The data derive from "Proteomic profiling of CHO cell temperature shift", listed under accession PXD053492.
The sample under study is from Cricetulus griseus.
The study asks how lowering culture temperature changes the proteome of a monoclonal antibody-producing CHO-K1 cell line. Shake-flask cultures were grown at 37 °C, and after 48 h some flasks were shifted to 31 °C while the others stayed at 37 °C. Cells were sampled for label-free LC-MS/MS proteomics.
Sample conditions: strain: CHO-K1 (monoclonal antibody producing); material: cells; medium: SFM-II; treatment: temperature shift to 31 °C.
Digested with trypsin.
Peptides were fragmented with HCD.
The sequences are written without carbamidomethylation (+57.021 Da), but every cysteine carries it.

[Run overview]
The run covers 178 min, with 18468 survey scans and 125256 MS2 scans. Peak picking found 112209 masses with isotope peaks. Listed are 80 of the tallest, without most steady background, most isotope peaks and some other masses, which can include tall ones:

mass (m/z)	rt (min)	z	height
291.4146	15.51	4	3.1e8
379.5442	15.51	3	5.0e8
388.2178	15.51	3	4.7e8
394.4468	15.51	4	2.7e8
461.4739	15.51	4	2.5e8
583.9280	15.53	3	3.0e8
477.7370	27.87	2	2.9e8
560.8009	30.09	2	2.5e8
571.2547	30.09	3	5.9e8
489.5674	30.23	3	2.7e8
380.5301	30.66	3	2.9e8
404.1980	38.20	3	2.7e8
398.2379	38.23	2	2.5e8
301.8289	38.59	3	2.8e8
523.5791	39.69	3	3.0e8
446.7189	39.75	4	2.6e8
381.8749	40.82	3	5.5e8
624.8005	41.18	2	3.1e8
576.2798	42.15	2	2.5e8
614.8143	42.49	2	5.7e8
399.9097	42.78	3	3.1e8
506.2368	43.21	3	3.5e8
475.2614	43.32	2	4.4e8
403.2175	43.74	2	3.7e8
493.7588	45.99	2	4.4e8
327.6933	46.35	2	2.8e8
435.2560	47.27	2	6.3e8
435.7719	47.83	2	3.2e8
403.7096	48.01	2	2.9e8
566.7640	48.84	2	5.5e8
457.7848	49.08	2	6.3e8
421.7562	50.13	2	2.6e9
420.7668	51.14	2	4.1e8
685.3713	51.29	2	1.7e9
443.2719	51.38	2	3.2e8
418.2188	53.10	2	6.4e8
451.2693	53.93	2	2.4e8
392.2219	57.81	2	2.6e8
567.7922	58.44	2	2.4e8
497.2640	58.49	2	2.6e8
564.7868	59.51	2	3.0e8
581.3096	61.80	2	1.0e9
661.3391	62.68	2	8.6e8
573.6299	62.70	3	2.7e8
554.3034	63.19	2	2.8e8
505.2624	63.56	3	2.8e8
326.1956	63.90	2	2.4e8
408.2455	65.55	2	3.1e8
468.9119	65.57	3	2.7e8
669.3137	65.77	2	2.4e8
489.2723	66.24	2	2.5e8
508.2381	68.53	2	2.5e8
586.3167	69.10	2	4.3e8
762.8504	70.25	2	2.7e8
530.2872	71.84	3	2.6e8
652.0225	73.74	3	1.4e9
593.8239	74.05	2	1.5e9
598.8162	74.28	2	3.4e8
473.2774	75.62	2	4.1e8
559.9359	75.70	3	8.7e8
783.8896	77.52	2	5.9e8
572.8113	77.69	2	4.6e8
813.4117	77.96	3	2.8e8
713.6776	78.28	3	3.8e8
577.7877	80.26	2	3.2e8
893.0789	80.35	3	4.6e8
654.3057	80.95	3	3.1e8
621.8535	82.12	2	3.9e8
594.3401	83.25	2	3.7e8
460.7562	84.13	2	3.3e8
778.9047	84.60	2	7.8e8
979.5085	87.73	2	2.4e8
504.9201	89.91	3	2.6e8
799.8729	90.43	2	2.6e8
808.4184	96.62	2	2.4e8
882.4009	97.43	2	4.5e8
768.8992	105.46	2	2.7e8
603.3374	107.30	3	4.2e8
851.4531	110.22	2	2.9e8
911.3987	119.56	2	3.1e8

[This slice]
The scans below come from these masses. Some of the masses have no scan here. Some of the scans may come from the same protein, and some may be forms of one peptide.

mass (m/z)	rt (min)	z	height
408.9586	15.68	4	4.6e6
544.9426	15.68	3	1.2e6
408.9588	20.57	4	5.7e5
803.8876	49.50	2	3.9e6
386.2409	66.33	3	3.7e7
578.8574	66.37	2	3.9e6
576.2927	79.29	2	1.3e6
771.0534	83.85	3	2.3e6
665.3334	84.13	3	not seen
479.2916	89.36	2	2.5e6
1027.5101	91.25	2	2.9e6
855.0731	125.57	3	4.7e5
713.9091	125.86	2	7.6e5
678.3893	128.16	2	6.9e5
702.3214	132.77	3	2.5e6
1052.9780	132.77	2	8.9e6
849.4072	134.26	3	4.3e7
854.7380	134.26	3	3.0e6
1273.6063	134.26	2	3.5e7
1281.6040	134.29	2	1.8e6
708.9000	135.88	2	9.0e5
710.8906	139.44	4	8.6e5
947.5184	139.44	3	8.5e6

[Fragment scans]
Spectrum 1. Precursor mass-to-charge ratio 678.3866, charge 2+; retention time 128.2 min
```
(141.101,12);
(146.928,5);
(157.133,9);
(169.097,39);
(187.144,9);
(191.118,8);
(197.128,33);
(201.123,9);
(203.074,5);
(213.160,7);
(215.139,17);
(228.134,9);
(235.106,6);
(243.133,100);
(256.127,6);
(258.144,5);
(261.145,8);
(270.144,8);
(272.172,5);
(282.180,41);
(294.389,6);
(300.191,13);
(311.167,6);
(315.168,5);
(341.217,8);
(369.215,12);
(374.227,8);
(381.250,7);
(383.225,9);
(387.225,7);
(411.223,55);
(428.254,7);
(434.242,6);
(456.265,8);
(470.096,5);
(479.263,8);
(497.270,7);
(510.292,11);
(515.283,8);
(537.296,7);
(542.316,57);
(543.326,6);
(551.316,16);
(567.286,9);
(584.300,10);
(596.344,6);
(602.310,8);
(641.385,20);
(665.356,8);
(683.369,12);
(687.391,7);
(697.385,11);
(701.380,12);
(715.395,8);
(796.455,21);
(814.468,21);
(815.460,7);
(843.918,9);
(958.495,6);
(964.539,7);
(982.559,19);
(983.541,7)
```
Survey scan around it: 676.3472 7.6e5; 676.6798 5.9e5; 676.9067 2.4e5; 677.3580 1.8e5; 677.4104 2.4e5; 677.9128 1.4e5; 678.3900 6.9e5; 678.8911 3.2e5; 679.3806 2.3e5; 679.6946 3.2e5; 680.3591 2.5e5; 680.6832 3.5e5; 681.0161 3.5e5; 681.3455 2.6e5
Matched peaks: internal PA-CO = 141.101; internal PA = 169.097; internal VP = 197.128; b2 = 201.123; internal IV = 213.160; internal VQ = 228.134; y2-H2O = 243.133; y2 = 261.145; b3-H2O = 270.144; internal PAL = 282.180; internal SIV = 300.191; internal SVQ = 315.168; b4-H2O = 369.215; y3 = 374.227; internal IVPA = 381.250; b4 = 387.225; internal PALE = 411.223; b5-H2O = 497.270; b5 = 515.283; y5 = 542.316; b6-H2O = 584.300; b6 = 602.310; y6 = 641.385; b7-H2O = 697.385; b7 = 715.395; b8-H2O = 796.455; b8 = 814.468; b10-H2O = 964.539; b10 = 982.559
Peptide call: ISSVQSIVPALEI - 0.98

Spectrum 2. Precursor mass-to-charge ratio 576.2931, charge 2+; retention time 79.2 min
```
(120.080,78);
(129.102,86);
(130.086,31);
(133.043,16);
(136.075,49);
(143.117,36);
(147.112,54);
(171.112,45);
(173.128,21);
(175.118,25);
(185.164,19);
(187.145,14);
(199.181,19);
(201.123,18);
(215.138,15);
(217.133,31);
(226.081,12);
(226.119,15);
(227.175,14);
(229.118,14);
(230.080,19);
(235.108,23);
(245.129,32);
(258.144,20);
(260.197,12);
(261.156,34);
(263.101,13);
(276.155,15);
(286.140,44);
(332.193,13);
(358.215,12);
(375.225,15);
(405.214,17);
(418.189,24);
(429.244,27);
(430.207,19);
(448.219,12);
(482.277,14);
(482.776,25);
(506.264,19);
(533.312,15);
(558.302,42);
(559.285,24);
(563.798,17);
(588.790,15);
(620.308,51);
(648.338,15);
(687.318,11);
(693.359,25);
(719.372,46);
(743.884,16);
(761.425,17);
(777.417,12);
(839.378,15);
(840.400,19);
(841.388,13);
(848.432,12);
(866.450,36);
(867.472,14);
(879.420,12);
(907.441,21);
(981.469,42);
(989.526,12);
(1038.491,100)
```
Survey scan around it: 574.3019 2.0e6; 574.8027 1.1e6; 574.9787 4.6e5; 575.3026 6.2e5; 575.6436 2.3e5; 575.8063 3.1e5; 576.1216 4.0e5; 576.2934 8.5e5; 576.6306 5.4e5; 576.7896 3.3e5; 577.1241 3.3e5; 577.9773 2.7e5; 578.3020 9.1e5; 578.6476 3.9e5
Matched peaks: immonium F = 120.080; y1-H2O = 129.102; y1-NH3 = 130.086; a2 = 143.117; y1 = 147.112; b2 = 171.112; a3 = 258.144; y2 = 276.155; b3 = 286.140; y3 = 375.225; y4 = 506.264; y5 = 620.308; y6 = 719.372; y7-H2O = 848.432; y7 = 866.450; y8 = 981.469; y9 = 1038.491
Peptide call: LGDFVNMVEK - 0.99

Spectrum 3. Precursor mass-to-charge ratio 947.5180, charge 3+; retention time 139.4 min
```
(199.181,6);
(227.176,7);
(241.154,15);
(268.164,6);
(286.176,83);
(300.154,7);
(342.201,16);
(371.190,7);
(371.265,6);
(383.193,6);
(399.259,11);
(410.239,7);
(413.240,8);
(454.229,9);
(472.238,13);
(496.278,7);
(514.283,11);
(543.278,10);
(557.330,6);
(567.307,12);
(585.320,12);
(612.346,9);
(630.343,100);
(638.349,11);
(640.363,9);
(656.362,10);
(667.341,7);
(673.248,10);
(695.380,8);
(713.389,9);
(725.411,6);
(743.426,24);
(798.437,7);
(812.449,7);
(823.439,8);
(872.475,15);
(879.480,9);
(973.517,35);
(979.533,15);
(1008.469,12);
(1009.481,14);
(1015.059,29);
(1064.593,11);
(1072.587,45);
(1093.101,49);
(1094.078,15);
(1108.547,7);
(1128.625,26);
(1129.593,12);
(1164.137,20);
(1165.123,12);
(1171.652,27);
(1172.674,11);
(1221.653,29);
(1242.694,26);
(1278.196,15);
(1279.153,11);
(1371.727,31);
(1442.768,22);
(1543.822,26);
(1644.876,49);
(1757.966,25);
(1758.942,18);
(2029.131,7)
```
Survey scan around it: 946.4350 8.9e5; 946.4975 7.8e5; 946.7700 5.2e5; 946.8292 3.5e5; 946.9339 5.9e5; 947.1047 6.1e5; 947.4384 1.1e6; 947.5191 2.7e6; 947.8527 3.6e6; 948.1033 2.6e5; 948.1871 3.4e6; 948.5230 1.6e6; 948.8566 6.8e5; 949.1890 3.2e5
Matched peaks: internal LL-CO = 199.181; internal LL = 227.176; b3-H2O = 268.164; b3 = 286.176; internal LDA = 300.154; internal LLD = 342.201; internal LDAA = 371.190; a4 = 371.265; b4 = 399.259; internal ALLD = 413.240; b5-H2O = 496.278; b5 = 514.283; a6 = 557.330; b6-H2O = 567.307; b6 = 585.320; y5-H2O = 612.346; y5 = 630.343; b7-H2O = 638.349; b7 = 656.362; b8-H2O = 695.380; b8 = 713.389; y6-H2O = 725.411; y6 = 743.426; b9 = 812.449; y7 = 872.475; y16²⁺ = 879.480; y8 = 973.517; y18²⁺ = 979.533; y19²⁺ = 1015.059; y20²⁺ = 1064.593; y9 = 1072.587; y21²⁺ = 1093.101; y22²⁺ = 1128.625; y23²⁺ = 1164.137; y10 = 1171.652; y24²⁺ = 1221.653; y11 = 1242.694; y25²⁺ = 1278.196; y12 = 1371.727; y13 = 1442.768; y14 = 1543.822; y15 = 1644.876; y16 = 1757.966; y19 = 2029.131
Peptide call: TALLDAAGVASLLTTAEAVVTEIPKEEK - 0.99

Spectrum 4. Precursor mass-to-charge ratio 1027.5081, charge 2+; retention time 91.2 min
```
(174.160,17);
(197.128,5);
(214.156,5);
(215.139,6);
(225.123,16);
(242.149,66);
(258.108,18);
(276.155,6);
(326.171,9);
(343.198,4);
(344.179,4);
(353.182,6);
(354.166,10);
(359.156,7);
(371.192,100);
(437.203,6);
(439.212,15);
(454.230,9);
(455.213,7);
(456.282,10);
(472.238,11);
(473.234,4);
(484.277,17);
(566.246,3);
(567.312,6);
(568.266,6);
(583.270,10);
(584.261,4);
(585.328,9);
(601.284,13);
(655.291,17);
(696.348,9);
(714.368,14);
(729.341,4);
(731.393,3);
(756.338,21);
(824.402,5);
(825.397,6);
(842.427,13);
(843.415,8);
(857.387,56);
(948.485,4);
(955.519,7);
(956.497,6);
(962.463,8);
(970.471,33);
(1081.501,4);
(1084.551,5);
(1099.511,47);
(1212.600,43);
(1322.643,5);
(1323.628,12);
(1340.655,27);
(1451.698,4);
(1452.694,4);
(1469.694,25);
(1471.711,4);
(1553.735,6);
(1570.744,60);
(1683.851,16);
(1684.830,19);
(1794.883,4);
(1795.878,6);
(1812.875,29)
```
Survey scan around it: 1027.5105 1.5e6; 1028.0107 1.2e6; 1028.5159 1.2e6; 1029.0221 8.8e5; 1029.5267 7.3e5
Matched peaks: internal IT-H2O = 197.128; a2 = 214.156; internal IT = 215.139; b2-NH3 = 225.123; b2 = 242.149; internal QE = 258.108; y2 = 276.155; internal EIT-H2O = 326.171; a3 = 343.198; internal EIT = 344.179; b3-H2O = 353.182; b3-NH3 = 354.166; internal TEQ = 359.156; b3 = 371.192; y3 = 439.212; a4 = 456.282; internal QEIT = 472.238; b4 = 484.277; b5-H2O = 567.312; y4 = 568.266; b5 = 585.328; y5 = 655.291; b6-H2O = 696.348; b6 = 714.368; y6 = 756.338; b7-H2O = 824.402; b7-NH3 = 825.397; b7 = 842.427; y7 = 857.387; b8 = 955.519; y16-NH3²⁺ = 962.463; y8 = 970.471; y9-H2O = 1081.501; b9 = 1084.551; y9 = 1099.511; y10 = 1212.600; y11-H2O = 1322.643; y11-NH3 = 1323.628; y11 = 1340.655; y12-H2O = 1451.698; y12-NH3 = 1452.694; y12 = 1469.694; y13-NH3 = 1553.735; y13 = 1570.744; y14 = 1683.851; y15-H2O = 1794.883; y15-H2O isotope = 1795.878; y15 = 1812.875
Peptide call: IQEITEQLEITTSEYEK - 0.99

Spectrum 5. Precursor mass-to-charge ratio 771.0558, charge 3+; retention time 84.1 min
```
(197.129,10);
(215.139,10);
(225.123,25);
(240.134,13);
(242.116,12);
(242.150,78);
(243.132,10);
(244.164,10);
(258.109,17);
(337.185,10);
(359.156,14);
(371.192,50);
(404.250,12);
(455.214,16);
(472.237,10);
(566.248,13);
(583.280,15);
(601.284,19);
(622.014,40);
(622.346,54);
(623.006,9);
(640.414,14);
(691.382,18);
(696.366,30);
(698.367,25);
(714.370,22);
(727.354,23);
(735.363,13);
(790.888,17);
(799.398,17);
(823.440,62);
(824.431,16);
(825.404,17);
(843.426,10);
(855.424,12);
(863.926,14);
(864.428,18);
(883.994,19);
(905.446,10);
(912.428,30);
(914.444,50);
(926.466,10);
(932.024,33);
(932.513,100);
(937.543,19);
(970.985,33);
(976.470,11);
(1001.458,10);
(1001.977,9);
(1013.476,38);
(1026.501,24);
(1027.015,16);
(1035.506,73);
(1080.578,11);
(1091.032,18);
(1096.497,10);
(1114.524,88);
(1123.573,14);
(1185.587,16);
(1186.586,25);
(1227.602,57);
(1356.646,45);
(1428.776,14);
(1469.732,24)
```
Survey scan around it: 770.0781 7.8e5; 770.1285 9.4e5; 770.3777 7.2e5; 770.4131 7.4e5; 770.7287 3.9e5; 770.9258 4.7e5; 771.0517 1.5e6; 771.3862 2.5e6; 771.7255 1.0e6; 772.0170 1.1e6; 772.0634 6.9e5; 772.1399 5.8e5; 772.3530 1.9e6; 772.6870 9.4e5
Compared with scan 4, the neutral mass is about 257.14 Da heavier. The peaks in common include that scan's b2, b3 and b6. Moved by the same mass: that scan's y4 to 825.404 (y6 here), y5 to 912.428 (y7 here), y6 to 1013.476 (y8 here), y7 to 1114.524 (y9 here), y8 to 1227.602 (y10 here).
Matched peaks: internal IT-H2O = 197.129; internal IT = 215.139; b2-NH3 = 225.123; b2 = 242.150; internal EI = 243.132; internal QE = 258.109; internal TEQ = 359.156; b3 = 371.192; y3 = 404.250; internal QEIT = 472.237; b6 = 714.370; y12²⁺ = 735.363; y13-NH3²⁺ = 790.888; y13²⁺ = 799.398; y6 = 825.404; y14²⁺ = 863.926; y14²⁺ isotope = 864.428; y15-H2O²⁺ = 905.446; y7 = 912.428; y15²⁺ = 914.444; y16²⁺ = 970.985; y8 = 1013.476; y17-H2O²⁺ = 1026.501; y17²⁺ = 1035.506; y18-NH3²⁺ = 1091.032; y9 = 1114.524; y10 = 1227.602; y11 = 1356.646; y12 = 1469.732
Peptide call: IQEITEQLEITTSEYEKEK - 0.99

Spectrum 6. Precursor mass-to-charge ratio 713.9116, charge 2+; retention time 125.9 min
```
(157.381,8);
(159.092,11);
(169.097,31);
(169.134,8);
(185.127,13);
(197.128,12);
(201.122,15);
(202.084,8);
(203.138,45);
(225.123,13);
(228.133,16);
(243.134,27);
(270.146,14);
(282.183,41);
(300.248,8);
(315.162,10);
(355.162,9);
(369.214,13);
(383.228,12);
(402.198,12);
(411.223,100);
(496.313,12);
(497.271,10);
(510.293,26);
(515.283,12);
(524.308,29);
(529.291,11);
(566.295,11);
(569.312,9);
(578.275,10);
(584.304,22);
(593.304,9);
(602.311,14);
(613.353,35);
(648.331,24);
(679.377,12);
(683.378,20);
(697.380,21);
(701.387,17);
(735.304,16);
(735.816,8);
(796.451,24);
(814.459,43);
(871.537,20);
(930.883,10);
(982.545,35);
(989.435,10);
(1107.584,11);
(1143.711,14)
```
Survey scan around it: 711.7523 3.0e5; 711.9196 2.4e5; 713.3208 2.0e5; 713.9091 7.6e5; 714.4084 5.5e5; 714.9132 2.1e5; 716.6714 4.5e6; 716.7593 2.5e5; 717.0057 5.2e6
Against scan 1, this peptide measures about 71.05 Da heavier. Shared peaks include scan 1's b2, b5, b6, b8 and b10. Shifted by that mass: that scan's y5 to 613.353 (y6 here).
Matched peaks: y2-H2O = 185.127; b2 = 201.122; y2 = 203.138; b3-H2O = 270.146; internal SVQ = 315.162; b4-H2O = 369.214; internal SSVQ = 402.198; internal PALE = 411.223; b5-H2O = 497.271; b5 = 515.283; internal PALEI = 524.308; b6-H2O = 584.304; b6 = 602.311; y6 = 613.353; b7-H2O = 697.380; b8-H2O = 796.451; b8 = 814.459; b10 = 982.545
Peptide call: ISSVQSIVPALEIA - 0.90

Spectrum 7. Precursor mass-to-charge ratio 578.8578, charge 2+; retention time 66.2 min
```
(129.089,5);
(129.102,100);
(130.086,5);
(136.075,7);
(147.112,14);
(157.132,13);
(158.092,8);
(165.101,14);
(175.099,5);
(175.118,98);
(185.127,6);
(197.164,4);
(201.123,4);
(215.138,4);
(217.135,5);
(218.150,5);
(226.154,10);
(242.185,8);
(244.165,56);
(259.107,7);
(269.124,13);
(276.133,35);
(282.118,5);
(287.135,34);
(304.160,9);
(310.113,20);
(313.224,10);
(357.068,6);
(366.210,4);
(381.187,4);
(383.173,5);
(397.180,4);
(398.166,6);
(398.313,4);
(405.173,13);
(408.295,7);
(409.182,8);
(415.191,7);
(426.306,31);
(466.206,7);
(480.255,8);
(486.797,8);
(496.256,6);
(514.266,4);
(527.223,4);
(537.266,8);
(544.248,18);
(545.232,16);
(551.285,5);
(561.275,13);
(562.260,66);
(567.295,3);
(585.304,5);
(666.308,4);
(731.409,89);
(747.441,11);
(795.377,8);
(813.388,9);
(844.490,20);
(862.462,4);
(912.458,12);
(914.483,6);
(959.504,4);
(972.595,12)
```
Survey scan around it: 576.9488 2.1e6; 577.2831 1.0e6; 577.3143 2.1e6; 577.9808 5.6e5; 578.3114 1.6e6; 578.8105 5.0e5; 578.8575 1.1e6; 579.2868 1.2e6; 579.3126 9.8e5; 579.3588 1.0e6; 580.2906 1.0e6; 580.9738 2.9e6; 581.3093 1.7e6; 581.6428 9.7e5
Matched peaks: y1-H2O = 129.102; y1-NH3 = 130.086; y1 = 147.112; a2 = 157.132; b2 = 185.127; y2-NH3 = 201.123; y2 = 218.150; b3 = 313.224; y7²⁺ = 366.210; a4 = 398.313; b4-H2O = 408.295; b4 = 426.306; y9²⁺ = 486.797; internal PAMTI = 514.266; internal PAMTIA = 585.304; y7 = 731.409; y8 = 844.490; y9 = 972.595
Peptide call: ALKIPAMTIAK - 0.99

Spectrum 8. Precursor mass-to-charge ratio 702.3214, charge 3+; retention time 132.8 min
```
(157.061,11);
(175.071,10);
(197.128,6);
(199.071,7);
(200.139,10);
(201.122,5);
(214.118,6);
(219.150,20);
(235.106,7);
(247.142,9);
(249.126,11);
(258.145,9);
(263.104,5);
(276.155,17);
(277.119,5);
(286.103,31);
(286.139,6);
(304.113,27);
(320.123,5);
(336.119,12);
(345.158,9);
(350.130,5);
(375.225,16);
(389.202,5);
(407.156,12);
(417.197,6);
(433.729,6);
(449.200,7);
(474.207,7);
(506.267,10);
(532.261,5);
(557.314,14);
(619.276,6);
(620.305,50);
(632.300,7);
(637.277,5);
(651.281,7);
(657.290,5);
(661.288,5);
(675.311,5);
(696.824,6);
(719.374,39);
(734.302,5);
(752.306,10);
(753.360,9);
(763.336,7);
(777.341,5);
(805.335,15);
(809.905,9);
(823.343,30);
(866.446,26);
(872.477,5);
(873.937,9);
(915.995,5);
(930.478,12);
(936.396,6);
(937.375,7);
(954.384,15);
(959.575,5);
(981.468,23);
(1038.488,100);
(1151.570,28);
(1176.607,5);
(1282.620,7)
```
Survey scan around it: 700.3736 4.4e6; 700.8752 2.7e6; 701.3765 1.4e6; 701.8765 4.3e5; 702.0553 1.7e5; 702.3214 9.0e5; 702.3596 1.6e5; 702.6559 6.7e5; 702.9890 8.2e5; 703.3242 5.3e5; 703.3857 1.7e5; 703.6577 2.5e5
Against scan 2, this peptide measures about 953.37 Da heavier. The peaks in common include scan 2's y2, y3, y4, y5, y6, y7, y8 and y9.
Matched peaks: b2-H2O = 157.061; b2 = 175.071; internal VN = 214.118; internal FV-CO = 219.150; internal DF-CO = 235.106; internal FV = 247.142; y2-H2O = 258.145; internal DF = 263.104; y2 = 276.155; b3-H2O = 286.103; internal LGD = 286.139; b3 = 304.113; internal GDF = 320.123; internal GYD = 336.119; internal VNM = 345.158; y3 = 375.225; a4 = 389.202; internal GYDA = 407.156; b4 = 417.197; y7²⁺ = 433.729; internal IGYD = 449.200; y4 = 506.267; b6-H2O = 619.276; y5 = 620.305; b6 = 637.277; y6 = 719.374; b7-H2O = 734.302; b7 = 752.306; b8-H2O = 805.335; b8 = 823.343; y7 = 866.446; b9 = 954.384; y8 = 981.468; y9 = 1038.488; y10 = 1151.570; y11 = 1282.620
Peptide call: SSEIGYDAMLGDFVNMVEK - 0.99

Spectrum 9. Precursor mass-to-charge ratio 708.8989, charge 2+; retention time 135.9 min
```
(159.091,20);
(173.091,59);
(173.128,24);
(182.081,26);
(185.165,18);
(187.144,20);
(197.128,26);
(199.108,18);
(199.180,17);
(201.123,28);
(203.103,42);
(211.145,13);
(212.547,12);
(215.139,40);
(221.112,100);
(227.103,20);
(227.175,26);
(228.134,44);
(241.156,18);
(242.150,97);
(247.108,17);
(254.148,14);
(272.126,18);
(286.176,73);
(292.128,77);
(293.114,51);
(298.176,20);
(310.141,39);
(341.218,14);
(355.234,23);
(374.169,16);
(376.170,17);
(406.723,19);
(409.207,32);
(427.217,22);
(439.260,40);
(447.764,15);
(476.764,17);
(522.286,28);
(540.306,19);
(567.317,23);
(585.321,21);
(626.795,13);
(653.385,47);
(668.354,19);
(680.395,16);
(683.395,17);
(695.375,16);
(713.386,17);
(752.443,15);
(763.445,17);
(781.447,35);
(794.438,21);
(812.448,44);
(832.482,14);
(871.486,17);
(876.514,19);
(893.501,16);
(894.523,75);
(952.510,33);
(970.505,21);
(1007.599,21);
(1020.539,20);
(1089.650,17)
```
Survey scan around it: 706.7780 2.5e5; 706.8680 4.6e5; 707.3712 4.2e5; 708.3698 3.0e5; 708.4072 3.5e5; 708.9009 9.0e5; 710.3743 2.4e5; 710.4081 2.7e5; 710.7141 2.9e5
Relative to scan 3, this peptide measures about 1423.75 Da lighter. Shared peaks include scan 3's b3, b6, b8 and b9.
Matched peaks: b2 = 173.091; y2-H2O = 203.103; y2 = 221.112; internal AGV = 228.134; b3 = 286.176; b6-H2O = 567.317; b6 = 585.321; b8-H2O = 695.375; b8 = 713.386; b9-H2O = 794.438; b9 = 812.448; y9 = 832.482; b11-H2O = 952.510; b11 = 970.505
Peptide call: TALLDAAGVASLLTT - 0.99

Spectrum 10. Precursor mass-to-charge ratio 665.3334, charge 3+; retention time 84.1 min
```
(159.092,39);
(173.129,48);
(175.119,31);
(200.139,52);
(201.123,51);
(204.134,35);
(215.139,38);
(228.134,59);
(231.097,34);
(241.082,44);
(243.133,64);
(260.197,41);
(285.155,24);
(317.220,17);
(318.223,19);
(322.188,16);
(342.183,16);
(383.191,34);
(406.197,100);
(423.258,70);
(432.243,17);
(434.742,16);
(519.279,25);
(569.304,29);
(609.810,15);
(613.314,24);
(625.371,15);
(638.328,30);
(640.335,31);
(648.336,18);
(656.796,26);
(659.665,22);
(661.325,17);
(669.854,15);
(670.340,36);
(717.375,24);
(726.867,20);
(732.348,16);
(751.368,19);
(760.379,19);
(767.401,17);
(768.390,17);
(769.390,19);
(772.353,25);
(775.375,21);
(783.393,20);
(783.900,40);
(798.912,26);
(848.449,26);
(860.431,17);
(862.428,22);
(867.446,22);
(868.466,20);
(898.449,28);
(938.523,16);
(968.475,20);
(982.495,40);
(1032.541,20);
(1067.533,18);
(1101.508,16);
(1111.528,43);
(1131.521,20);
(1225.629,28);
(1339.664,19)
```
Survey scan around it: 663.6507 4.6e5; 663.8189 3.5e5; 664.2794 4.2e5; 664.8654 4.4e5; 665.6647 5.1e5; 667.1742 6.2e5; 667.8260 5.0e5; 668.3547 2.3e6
Matched peaks: y2 = 204.134; a2 = 231.097; b2-H2O = 241.082; y5²⁺ = 285.155; y3 = 317.220; y4 = 432.243; y5 = 569.304; y6 = 640.335; precursor-NH3³⁺ = 659.665; y12-NH3²⁺ = 661.325; y13-H2O²⁺ = 717.375; y7-NH3 = 751.368; y7 = 768.390; y14²⁺ = 783.393; y16²⁺ = 868.466; y9 = 982.495; y10 = 1111.528
Peptide call: EEGLNLNLEDVQAHDLGK - 0.99

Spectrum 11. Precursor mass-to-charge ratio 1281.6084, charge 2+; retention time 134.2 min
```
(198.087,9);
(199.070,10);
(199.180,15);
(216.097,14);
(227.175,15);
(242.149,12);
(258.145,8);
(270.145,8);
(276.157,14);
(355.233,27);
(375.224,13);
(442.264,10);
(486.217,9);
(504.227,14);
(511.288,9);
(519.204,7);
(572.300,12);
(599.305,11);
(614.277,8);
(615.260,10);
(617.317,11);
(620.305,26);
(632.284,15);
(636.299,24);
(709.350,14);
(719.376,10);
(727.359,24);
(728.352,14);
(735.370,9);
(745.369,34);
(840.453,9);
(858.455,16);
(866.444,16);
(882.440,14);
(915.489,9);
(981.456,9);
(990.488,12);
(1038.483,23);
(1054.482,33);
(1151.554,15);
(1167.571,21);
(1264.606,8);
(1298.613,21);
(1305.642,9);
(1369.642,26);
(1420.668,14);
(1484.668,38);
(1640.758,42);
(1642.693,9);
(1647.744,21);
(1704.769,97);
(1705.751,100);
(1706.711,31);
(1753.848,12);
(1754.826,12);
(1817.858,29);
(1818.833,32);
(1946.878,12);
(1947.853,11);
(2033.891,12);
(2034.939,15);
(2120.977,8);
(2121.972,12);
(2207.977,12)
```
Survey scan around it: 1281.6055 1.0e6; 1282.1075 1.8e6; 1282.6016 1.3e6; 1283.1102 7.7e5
Matched peaks: internal QS-H2O = 198.087; a2 = 199.180; internal QS = 216.097; b2 = 227.175; internal LQ = 242.149; y2-H2O = 258.145; y2 = 276.157; b3 = 355.233; y3 = 375.224; b4 = 442.264; b5-H2O = 511.288; y5-CH4SO = 572.300; b6-NH3 = 599.305; y5 = 636.299; b7-H2O = 727.359; b7-NH3 = 728.352; y6 = 735.370; b7 = 745.369; b8-H2O = 840.453; b8 = 858.455; y7 = 882.440; b9 = 915.489; y9-CH4SO = 990.488; y9 = 1054.482; y10 = 1167.571; b12 = 1264.606; y11 = 1298.613; y12-CH4SO = 1305.642; y12 = 1369.642; y13-CH4SO = 1420.668; y13 = 1484.668; y15-CH4SO = 1640.758; y14 = 1647.744; y15 = 1704.769; y16-CH4SO = 1753.848; y16 = 1817.858; y17 = 1946.878; y18 = 2033.891; y19 = 2120.977; y19 isotope = 2121.972; y20 = 2207.977
Peptide call: ILQSSSEIGYDAMLGDFVNM[Oxidation]VEK - 0.95

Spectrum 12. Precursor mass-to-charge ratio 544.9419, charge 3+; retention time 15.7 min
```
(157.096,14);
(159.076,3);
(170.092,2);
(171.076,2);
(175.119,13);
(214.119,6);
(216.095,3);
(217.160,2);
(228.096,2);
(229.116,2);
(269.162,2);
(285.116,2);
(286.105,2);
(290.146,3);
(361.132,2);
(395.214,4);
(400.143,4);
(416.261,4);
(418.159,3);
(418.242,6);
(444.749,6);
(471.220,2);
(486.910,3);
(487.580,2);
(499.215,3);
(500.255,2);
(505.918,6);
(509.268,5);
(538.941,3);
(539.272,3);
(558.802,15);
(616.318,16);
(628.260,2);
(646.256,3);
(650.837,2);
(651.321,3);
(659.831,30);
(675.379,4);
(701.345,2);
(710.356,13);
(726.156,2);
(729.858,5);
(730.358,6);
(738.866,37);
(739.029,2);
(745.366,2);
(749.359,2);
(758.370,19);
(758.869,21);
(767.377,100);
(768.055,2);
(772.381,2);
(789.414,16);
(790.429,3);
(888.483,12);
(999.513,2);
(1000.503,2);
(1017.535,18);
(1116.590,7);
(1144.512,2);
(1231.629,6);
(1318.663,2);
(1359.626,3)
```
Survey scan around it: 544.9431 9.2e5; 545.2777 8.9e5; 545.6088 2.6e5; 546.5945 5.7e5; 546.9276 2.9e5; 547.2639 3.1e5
Matched peaks: b2 = 157.096; internal GT = 159.076; y1 = 175.119; b3 = 214.119; internal GGT = 216.095; internal VE = 229.116; y2 = 290.146; internal GTSD = 361.132; y6²⁺ = 395.214; y3 = 418.242; y7²⁺ = 444.749; b6-H2O = 499.215; y8-H2O²⁺ = 500.255; y8²⁺ = 509.268; precursor-H2O³⁺ = 538.941; precursor-NH3³⁺ = 539.272; y9²⁺ = 558.802; y10²⁺ = 616.318; y11-H2O²⁺ = 650.837; y11-NH3²⁺ = 651.321; y11²⁺ = 659.831; y5 = 675.379; y12-H2O²⁺ = 701.345; y12²⁺ = 710.356; b14²⁺ = 729.858; y13-NH3²⁺ = 730.358; y13²⁺ = 738.866; y14-H2O²⁺ = 758.370; y14-NH3²⁺ = 758.869; y14²⁺ = 767.377; y6 = 789.414; y7 = 888.483; y8-H2O = 999.513; y8-NH3 = 1000.503; y8 = 1017.535; y9 = 1116.590; y10 = 1231.629; y11 = 1318.663
Peptide call: VGGTSDVEVNEKKDR - 0.99

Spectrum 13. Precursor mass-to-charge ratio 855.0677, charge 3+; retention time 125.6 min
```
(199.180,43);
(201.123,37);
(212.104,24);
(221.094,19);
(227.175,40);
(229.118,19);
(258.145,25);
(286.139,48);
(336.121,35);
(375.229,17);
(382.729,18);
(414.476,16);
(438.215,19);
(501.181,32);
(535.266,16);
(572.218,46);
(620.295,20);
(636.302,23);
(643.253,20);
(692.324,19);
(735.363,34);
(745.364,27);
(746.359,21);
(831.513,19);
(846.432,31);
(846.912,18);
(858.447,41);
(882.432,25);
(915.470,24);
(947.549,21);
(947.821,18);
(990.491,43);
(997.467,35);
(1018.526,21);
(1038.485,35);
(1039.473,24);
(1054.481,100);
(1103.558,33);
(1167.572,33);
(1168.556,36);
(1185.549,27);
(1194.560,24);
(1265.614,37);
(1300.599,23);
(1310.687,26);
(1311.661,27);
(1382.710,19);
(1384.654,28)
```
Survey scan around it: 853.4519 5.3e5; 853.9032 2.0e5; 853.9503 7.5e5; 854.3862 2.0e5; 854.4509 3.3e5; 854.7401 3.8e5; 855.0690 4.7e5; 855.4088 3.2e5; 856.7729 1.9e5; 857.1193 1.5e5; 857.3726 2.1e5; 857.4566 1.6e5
Against scan 11, the neutral mass is about 0.98 Da heavier. The peaks in common include scan 11's b2, y3, y5, y6, y7, y9 and y10. Moved by the same mass: that scan's b7 to 746.359.
Matched peaks: a2 = 199.180; b2 = 227.175; y2-H2O = 258.145; internal LGD = 286.139; internal GYD = 336.121; y3 = 375.229; y5 = 636.302; y6 = 735.363; b7 = 746.359; y7 = 882.432; y9-CH4SO = 990.491; y8 = 997.467; y9 = 1054.481; y10 = 1167.572; b11 = 1194.560; b12 = 1265.614
Peptide call: ILQ[Deamidated]SSSEIGYDAMLGDFVNM[Oxidation]VEK - 0.55; alternatively ILQSSSEIGYDAMLGDFVNM[Oxidation]VEK selected as M+1 - 0.30
Either deamidation, or the instrument picked a heavier isotope.

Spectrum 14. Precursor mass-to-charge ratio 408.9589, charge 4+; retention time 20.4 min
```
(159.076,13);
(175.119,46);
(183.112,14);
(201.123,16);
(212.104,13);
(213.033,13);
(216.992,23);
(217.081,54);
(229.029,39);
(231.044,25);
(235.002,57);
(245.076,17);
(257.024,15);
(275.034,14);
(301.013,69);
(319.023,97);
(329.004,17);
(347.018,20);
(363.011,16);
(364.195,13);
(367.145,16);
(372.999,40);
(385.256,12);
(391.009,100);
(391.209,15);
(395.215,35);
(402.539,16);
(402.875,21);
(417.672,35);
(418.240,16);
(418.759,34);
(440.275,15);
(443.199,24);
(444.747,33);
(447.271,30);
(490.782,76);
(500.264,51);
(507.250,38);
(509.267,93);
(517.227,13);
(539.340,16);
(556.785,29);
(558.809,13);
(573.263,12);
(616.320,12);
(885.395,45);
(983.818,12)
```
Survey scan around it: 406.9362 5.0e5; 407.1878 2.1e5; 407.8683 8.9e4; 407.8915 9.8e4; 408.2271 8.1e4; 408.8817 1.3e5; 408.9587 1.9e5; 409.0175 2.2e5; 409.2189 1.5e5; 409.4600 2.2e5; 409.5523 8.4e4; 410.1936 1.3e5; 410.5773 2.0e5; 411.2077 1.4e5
Same neutral mass as scan 12, at another charge, but 5 min later. Recurring here: that scan's y1, y3, y6²⁺, y7²⁺, y8²⁺, y9²⁺ and y10²⁺.
Matched peaks: y1 = 175.119; y6²⁺ = 395.215; y3 = 418.240; y7²⁺ = 444.747; y8-H2O²⁺ = 500.264; y8²⁺ = 509.267; b6 = 517.227; y9²⁺ = 558.809; y10²⁺ = 616.320
Peptide call: VGGTSDVEVNEKKDR - 0.99

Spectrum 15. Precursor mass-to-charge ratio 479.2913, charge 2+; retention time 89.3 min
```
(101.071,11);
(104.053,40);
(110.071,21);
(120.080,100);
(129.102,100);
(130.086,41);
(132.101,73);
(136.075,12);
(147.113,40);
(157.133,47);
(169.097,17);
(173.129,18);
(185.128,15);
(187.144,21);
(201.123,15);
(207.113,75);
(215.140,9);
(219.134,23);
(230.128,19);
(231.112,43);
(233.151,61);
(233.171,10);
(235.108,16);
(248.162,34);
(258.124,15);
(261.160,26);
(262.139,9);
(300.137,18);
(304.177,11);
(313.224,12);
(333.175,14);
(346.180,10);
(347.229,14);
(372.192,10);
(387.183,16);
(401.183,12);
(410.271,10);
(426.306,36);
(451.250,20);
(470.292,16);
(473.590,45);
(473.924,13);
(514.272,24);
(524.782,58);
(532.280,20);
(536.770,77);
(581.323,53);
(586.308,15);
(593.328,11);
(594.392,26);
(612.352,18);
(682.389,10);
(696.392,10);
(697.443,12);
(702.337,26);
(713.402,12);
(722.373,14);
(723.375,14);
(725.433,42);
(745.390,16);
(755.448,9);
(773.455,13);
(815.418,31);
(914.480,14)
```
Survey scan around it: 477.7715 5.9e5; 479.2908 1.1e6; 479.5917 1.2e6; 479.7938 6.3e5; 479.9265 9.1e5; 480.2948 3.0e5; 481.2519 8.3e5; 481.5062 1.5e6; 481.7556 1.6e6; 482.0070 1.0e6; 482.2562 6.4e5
Compared with scan 7, this peptide measures about 199.13 Da lighter. The peaks in common include scan 7's b2, b3 and b4. Shifted by that mass: scan 7's y7 to 532.280 (y5 here), y9 to 773.455 (y7 here).
Matched peaks: immonium M = 104.053; y1 = 132.101; a2 = 157.133; b2 = 185.128; y2-H2O = 215.140; y2 = 233.151; internal PAM = 300.137; b3 = 313.224; y3-H2O = 346.180; internal PAMT = 401.183; b4 = 426.306; precursor-H2O²⁺ = 470.292; y5-H2O = 514.272; y5 = 532.280; b6 = 594.392; a7 = 697.443; b7 = 725.433; y7-H2O = 755.448; y7 = 773.455
Peptide call: ALKIPAMTI - 0.99

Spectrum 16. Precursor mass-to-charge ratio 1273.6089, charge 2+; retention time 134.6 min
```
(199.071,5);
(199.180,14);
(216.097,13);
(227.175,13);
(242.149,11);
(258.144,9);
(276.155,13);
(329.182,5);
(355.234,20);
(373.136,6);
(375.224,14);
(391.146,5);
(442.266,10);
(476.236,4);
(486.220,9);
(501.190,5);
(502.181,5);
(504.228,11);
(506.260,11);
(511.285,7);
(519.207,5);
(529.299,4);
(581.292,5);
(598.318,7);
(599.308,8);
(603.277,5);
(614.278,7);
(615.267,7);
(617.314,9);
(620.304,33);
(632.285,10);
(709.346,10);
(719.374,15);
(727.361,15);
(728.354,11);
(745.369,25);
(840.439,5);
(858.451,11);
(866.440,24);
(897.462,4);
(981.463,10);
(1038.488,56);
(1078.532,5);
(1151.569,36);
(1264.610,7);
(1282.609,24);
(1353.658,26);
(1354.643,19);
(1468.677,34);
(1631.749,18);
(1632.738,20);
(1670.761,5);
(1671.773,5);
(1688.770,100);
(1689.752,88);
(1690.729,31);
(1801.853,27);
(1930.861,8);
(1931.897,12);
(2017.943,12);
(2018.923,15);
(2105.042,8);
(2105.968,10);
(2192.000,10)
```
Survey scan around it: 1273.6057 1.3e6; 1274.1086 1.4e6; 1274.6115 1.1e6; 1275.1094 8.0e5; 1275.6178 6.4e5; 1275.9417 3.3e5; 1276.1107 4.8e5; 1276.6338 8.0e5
Relative to scan 11, the neutral mass is about 16.00 Da lighter. Recurring here: that scan's b2, b3, b4, b7, b8, b12, y2 and y3. Moved by the same mass: that scan's y5 to 620.304, y6 to 719.374, y7 to 866.440, y9 to 1038.488, y10 to 1151.569.
Matched peaks: a2 = 199.180; internal QS = 216.097; b2 = 227.175; internal LQ = 242.149; y2-H2O = 258.144; y2 = 276.155; internal LQS = 329.182; b3 = 355.234; y3 = 375.224; internal SSSE = 391.146; b4 = 442.266; y4 = 506.260; b5-H2O = 511.285; b5 = 529.299; b6-H2O = 598.318; b6-NH3 = 599.308; y5-NH3 = 603.277; y5 = 620.304; y6 = 719.374; b7-H2O = 727.361; b7-NH3 = 728.354; b7 = 745.369; b8-H2O = 840.439; b8 = 858.451; y7 = 866.440; b9-H2O = 897.462; y8 = 981.463; y9 = 1038.488; b10 = 1078.532; y10 = 1151.569; b12 = 1264.610; y11 = 1282.609; y12 = 1353.658; y13 = 1468.677; y14 = 1631.749; y15-H2O = 1670.761; y15-H2O isotope = 1671.773; y15 = 1688.770; y16 = 1801.853; y17 = 1930.861; y18 = 2017.943; y20 = 2192.000
Peptide call: ILQSSSEIGYDAMLGDFVNMVEK - 0.99

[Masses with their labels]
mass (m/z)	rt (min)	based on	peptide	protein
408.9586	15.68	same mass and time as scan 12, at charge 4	VGGTSDVEVNEKKDR	HSPD1
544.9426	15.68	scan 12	VGGTSDVEVNEKKDR	HSPD1
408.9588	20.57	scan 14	VGGTSDVEVNEKKDR	HSPD1
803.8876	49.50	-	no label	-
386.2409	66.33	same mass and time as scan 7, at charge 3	ALKIPAMTIAK	HSPD1
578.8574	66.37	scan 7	ALKIPAMTIAK	HSPD1
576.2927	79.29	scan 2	LGDFVNMVEK	HSPD1
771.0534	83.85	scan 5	IQEITEQLEITTSEYEKEK	HSPD1
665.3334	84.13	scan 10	EEGLNLNLEDVQAHDLGK	HSPD1
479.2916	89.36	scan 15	ALKIPAMTI	HSPD1
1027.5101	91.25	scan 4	IQEITEQLEITTSEYEK	HSPD1
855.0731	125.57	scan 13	ILQ[Deamidated]SSSEIGYDAMLGDFVNM[Oxidation]VEK (uncertain)	HSPD1
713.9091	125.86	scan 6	ISSVQSIVPALEIA	HSPD1
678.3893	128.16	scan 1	ISSVQSIVPALEI	HSPD1
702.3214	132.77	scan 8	SSEIGYDAMLGDFVNMVEK	HSPD1
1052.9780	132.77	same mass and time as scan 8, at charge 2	SSEIGYDAMLGDFVNMVEK	HSPD1
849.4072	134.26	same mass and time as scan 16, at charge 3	ILQSSSEIGYDAMLGDFVNMVEK	HSPD1
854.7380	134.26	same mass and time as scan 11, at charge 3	ILQSSSEIGYDAMLGDFVNM[Oxidation]VEK	HSPD1
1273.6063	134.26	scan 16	ILQSSSEIGYDAMLGDFVNMVEK	HSPD1
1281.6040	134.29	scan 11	ILQSSSEIGYDAMLGDFVNM[Oxidation]VEK	HSPD1
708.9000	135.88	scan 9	TALLDAAGVASLLTT	HSPD1
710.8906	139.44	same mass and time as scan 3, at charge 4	TALLDAAGVASLLTTAEAVVTEIPKEEK	HSPD1
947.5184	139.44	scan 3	TALLDAAGVASLLTTAEAVVTEIPKEEK	HSPD1

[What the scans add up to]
- Scans 1, 2, 3, 4, 5, 6, 7, 8, 9, 10, 11, 12, 13, 14, 15 and 16: 13 peptides of 60 kDa heat shock protein, mitochondrial (HSPD1, P18687). These scans cover residues 251-264, 327-344, 371-389, 406-420, 471-481, 494-516 and 527-554 of its 573 residues.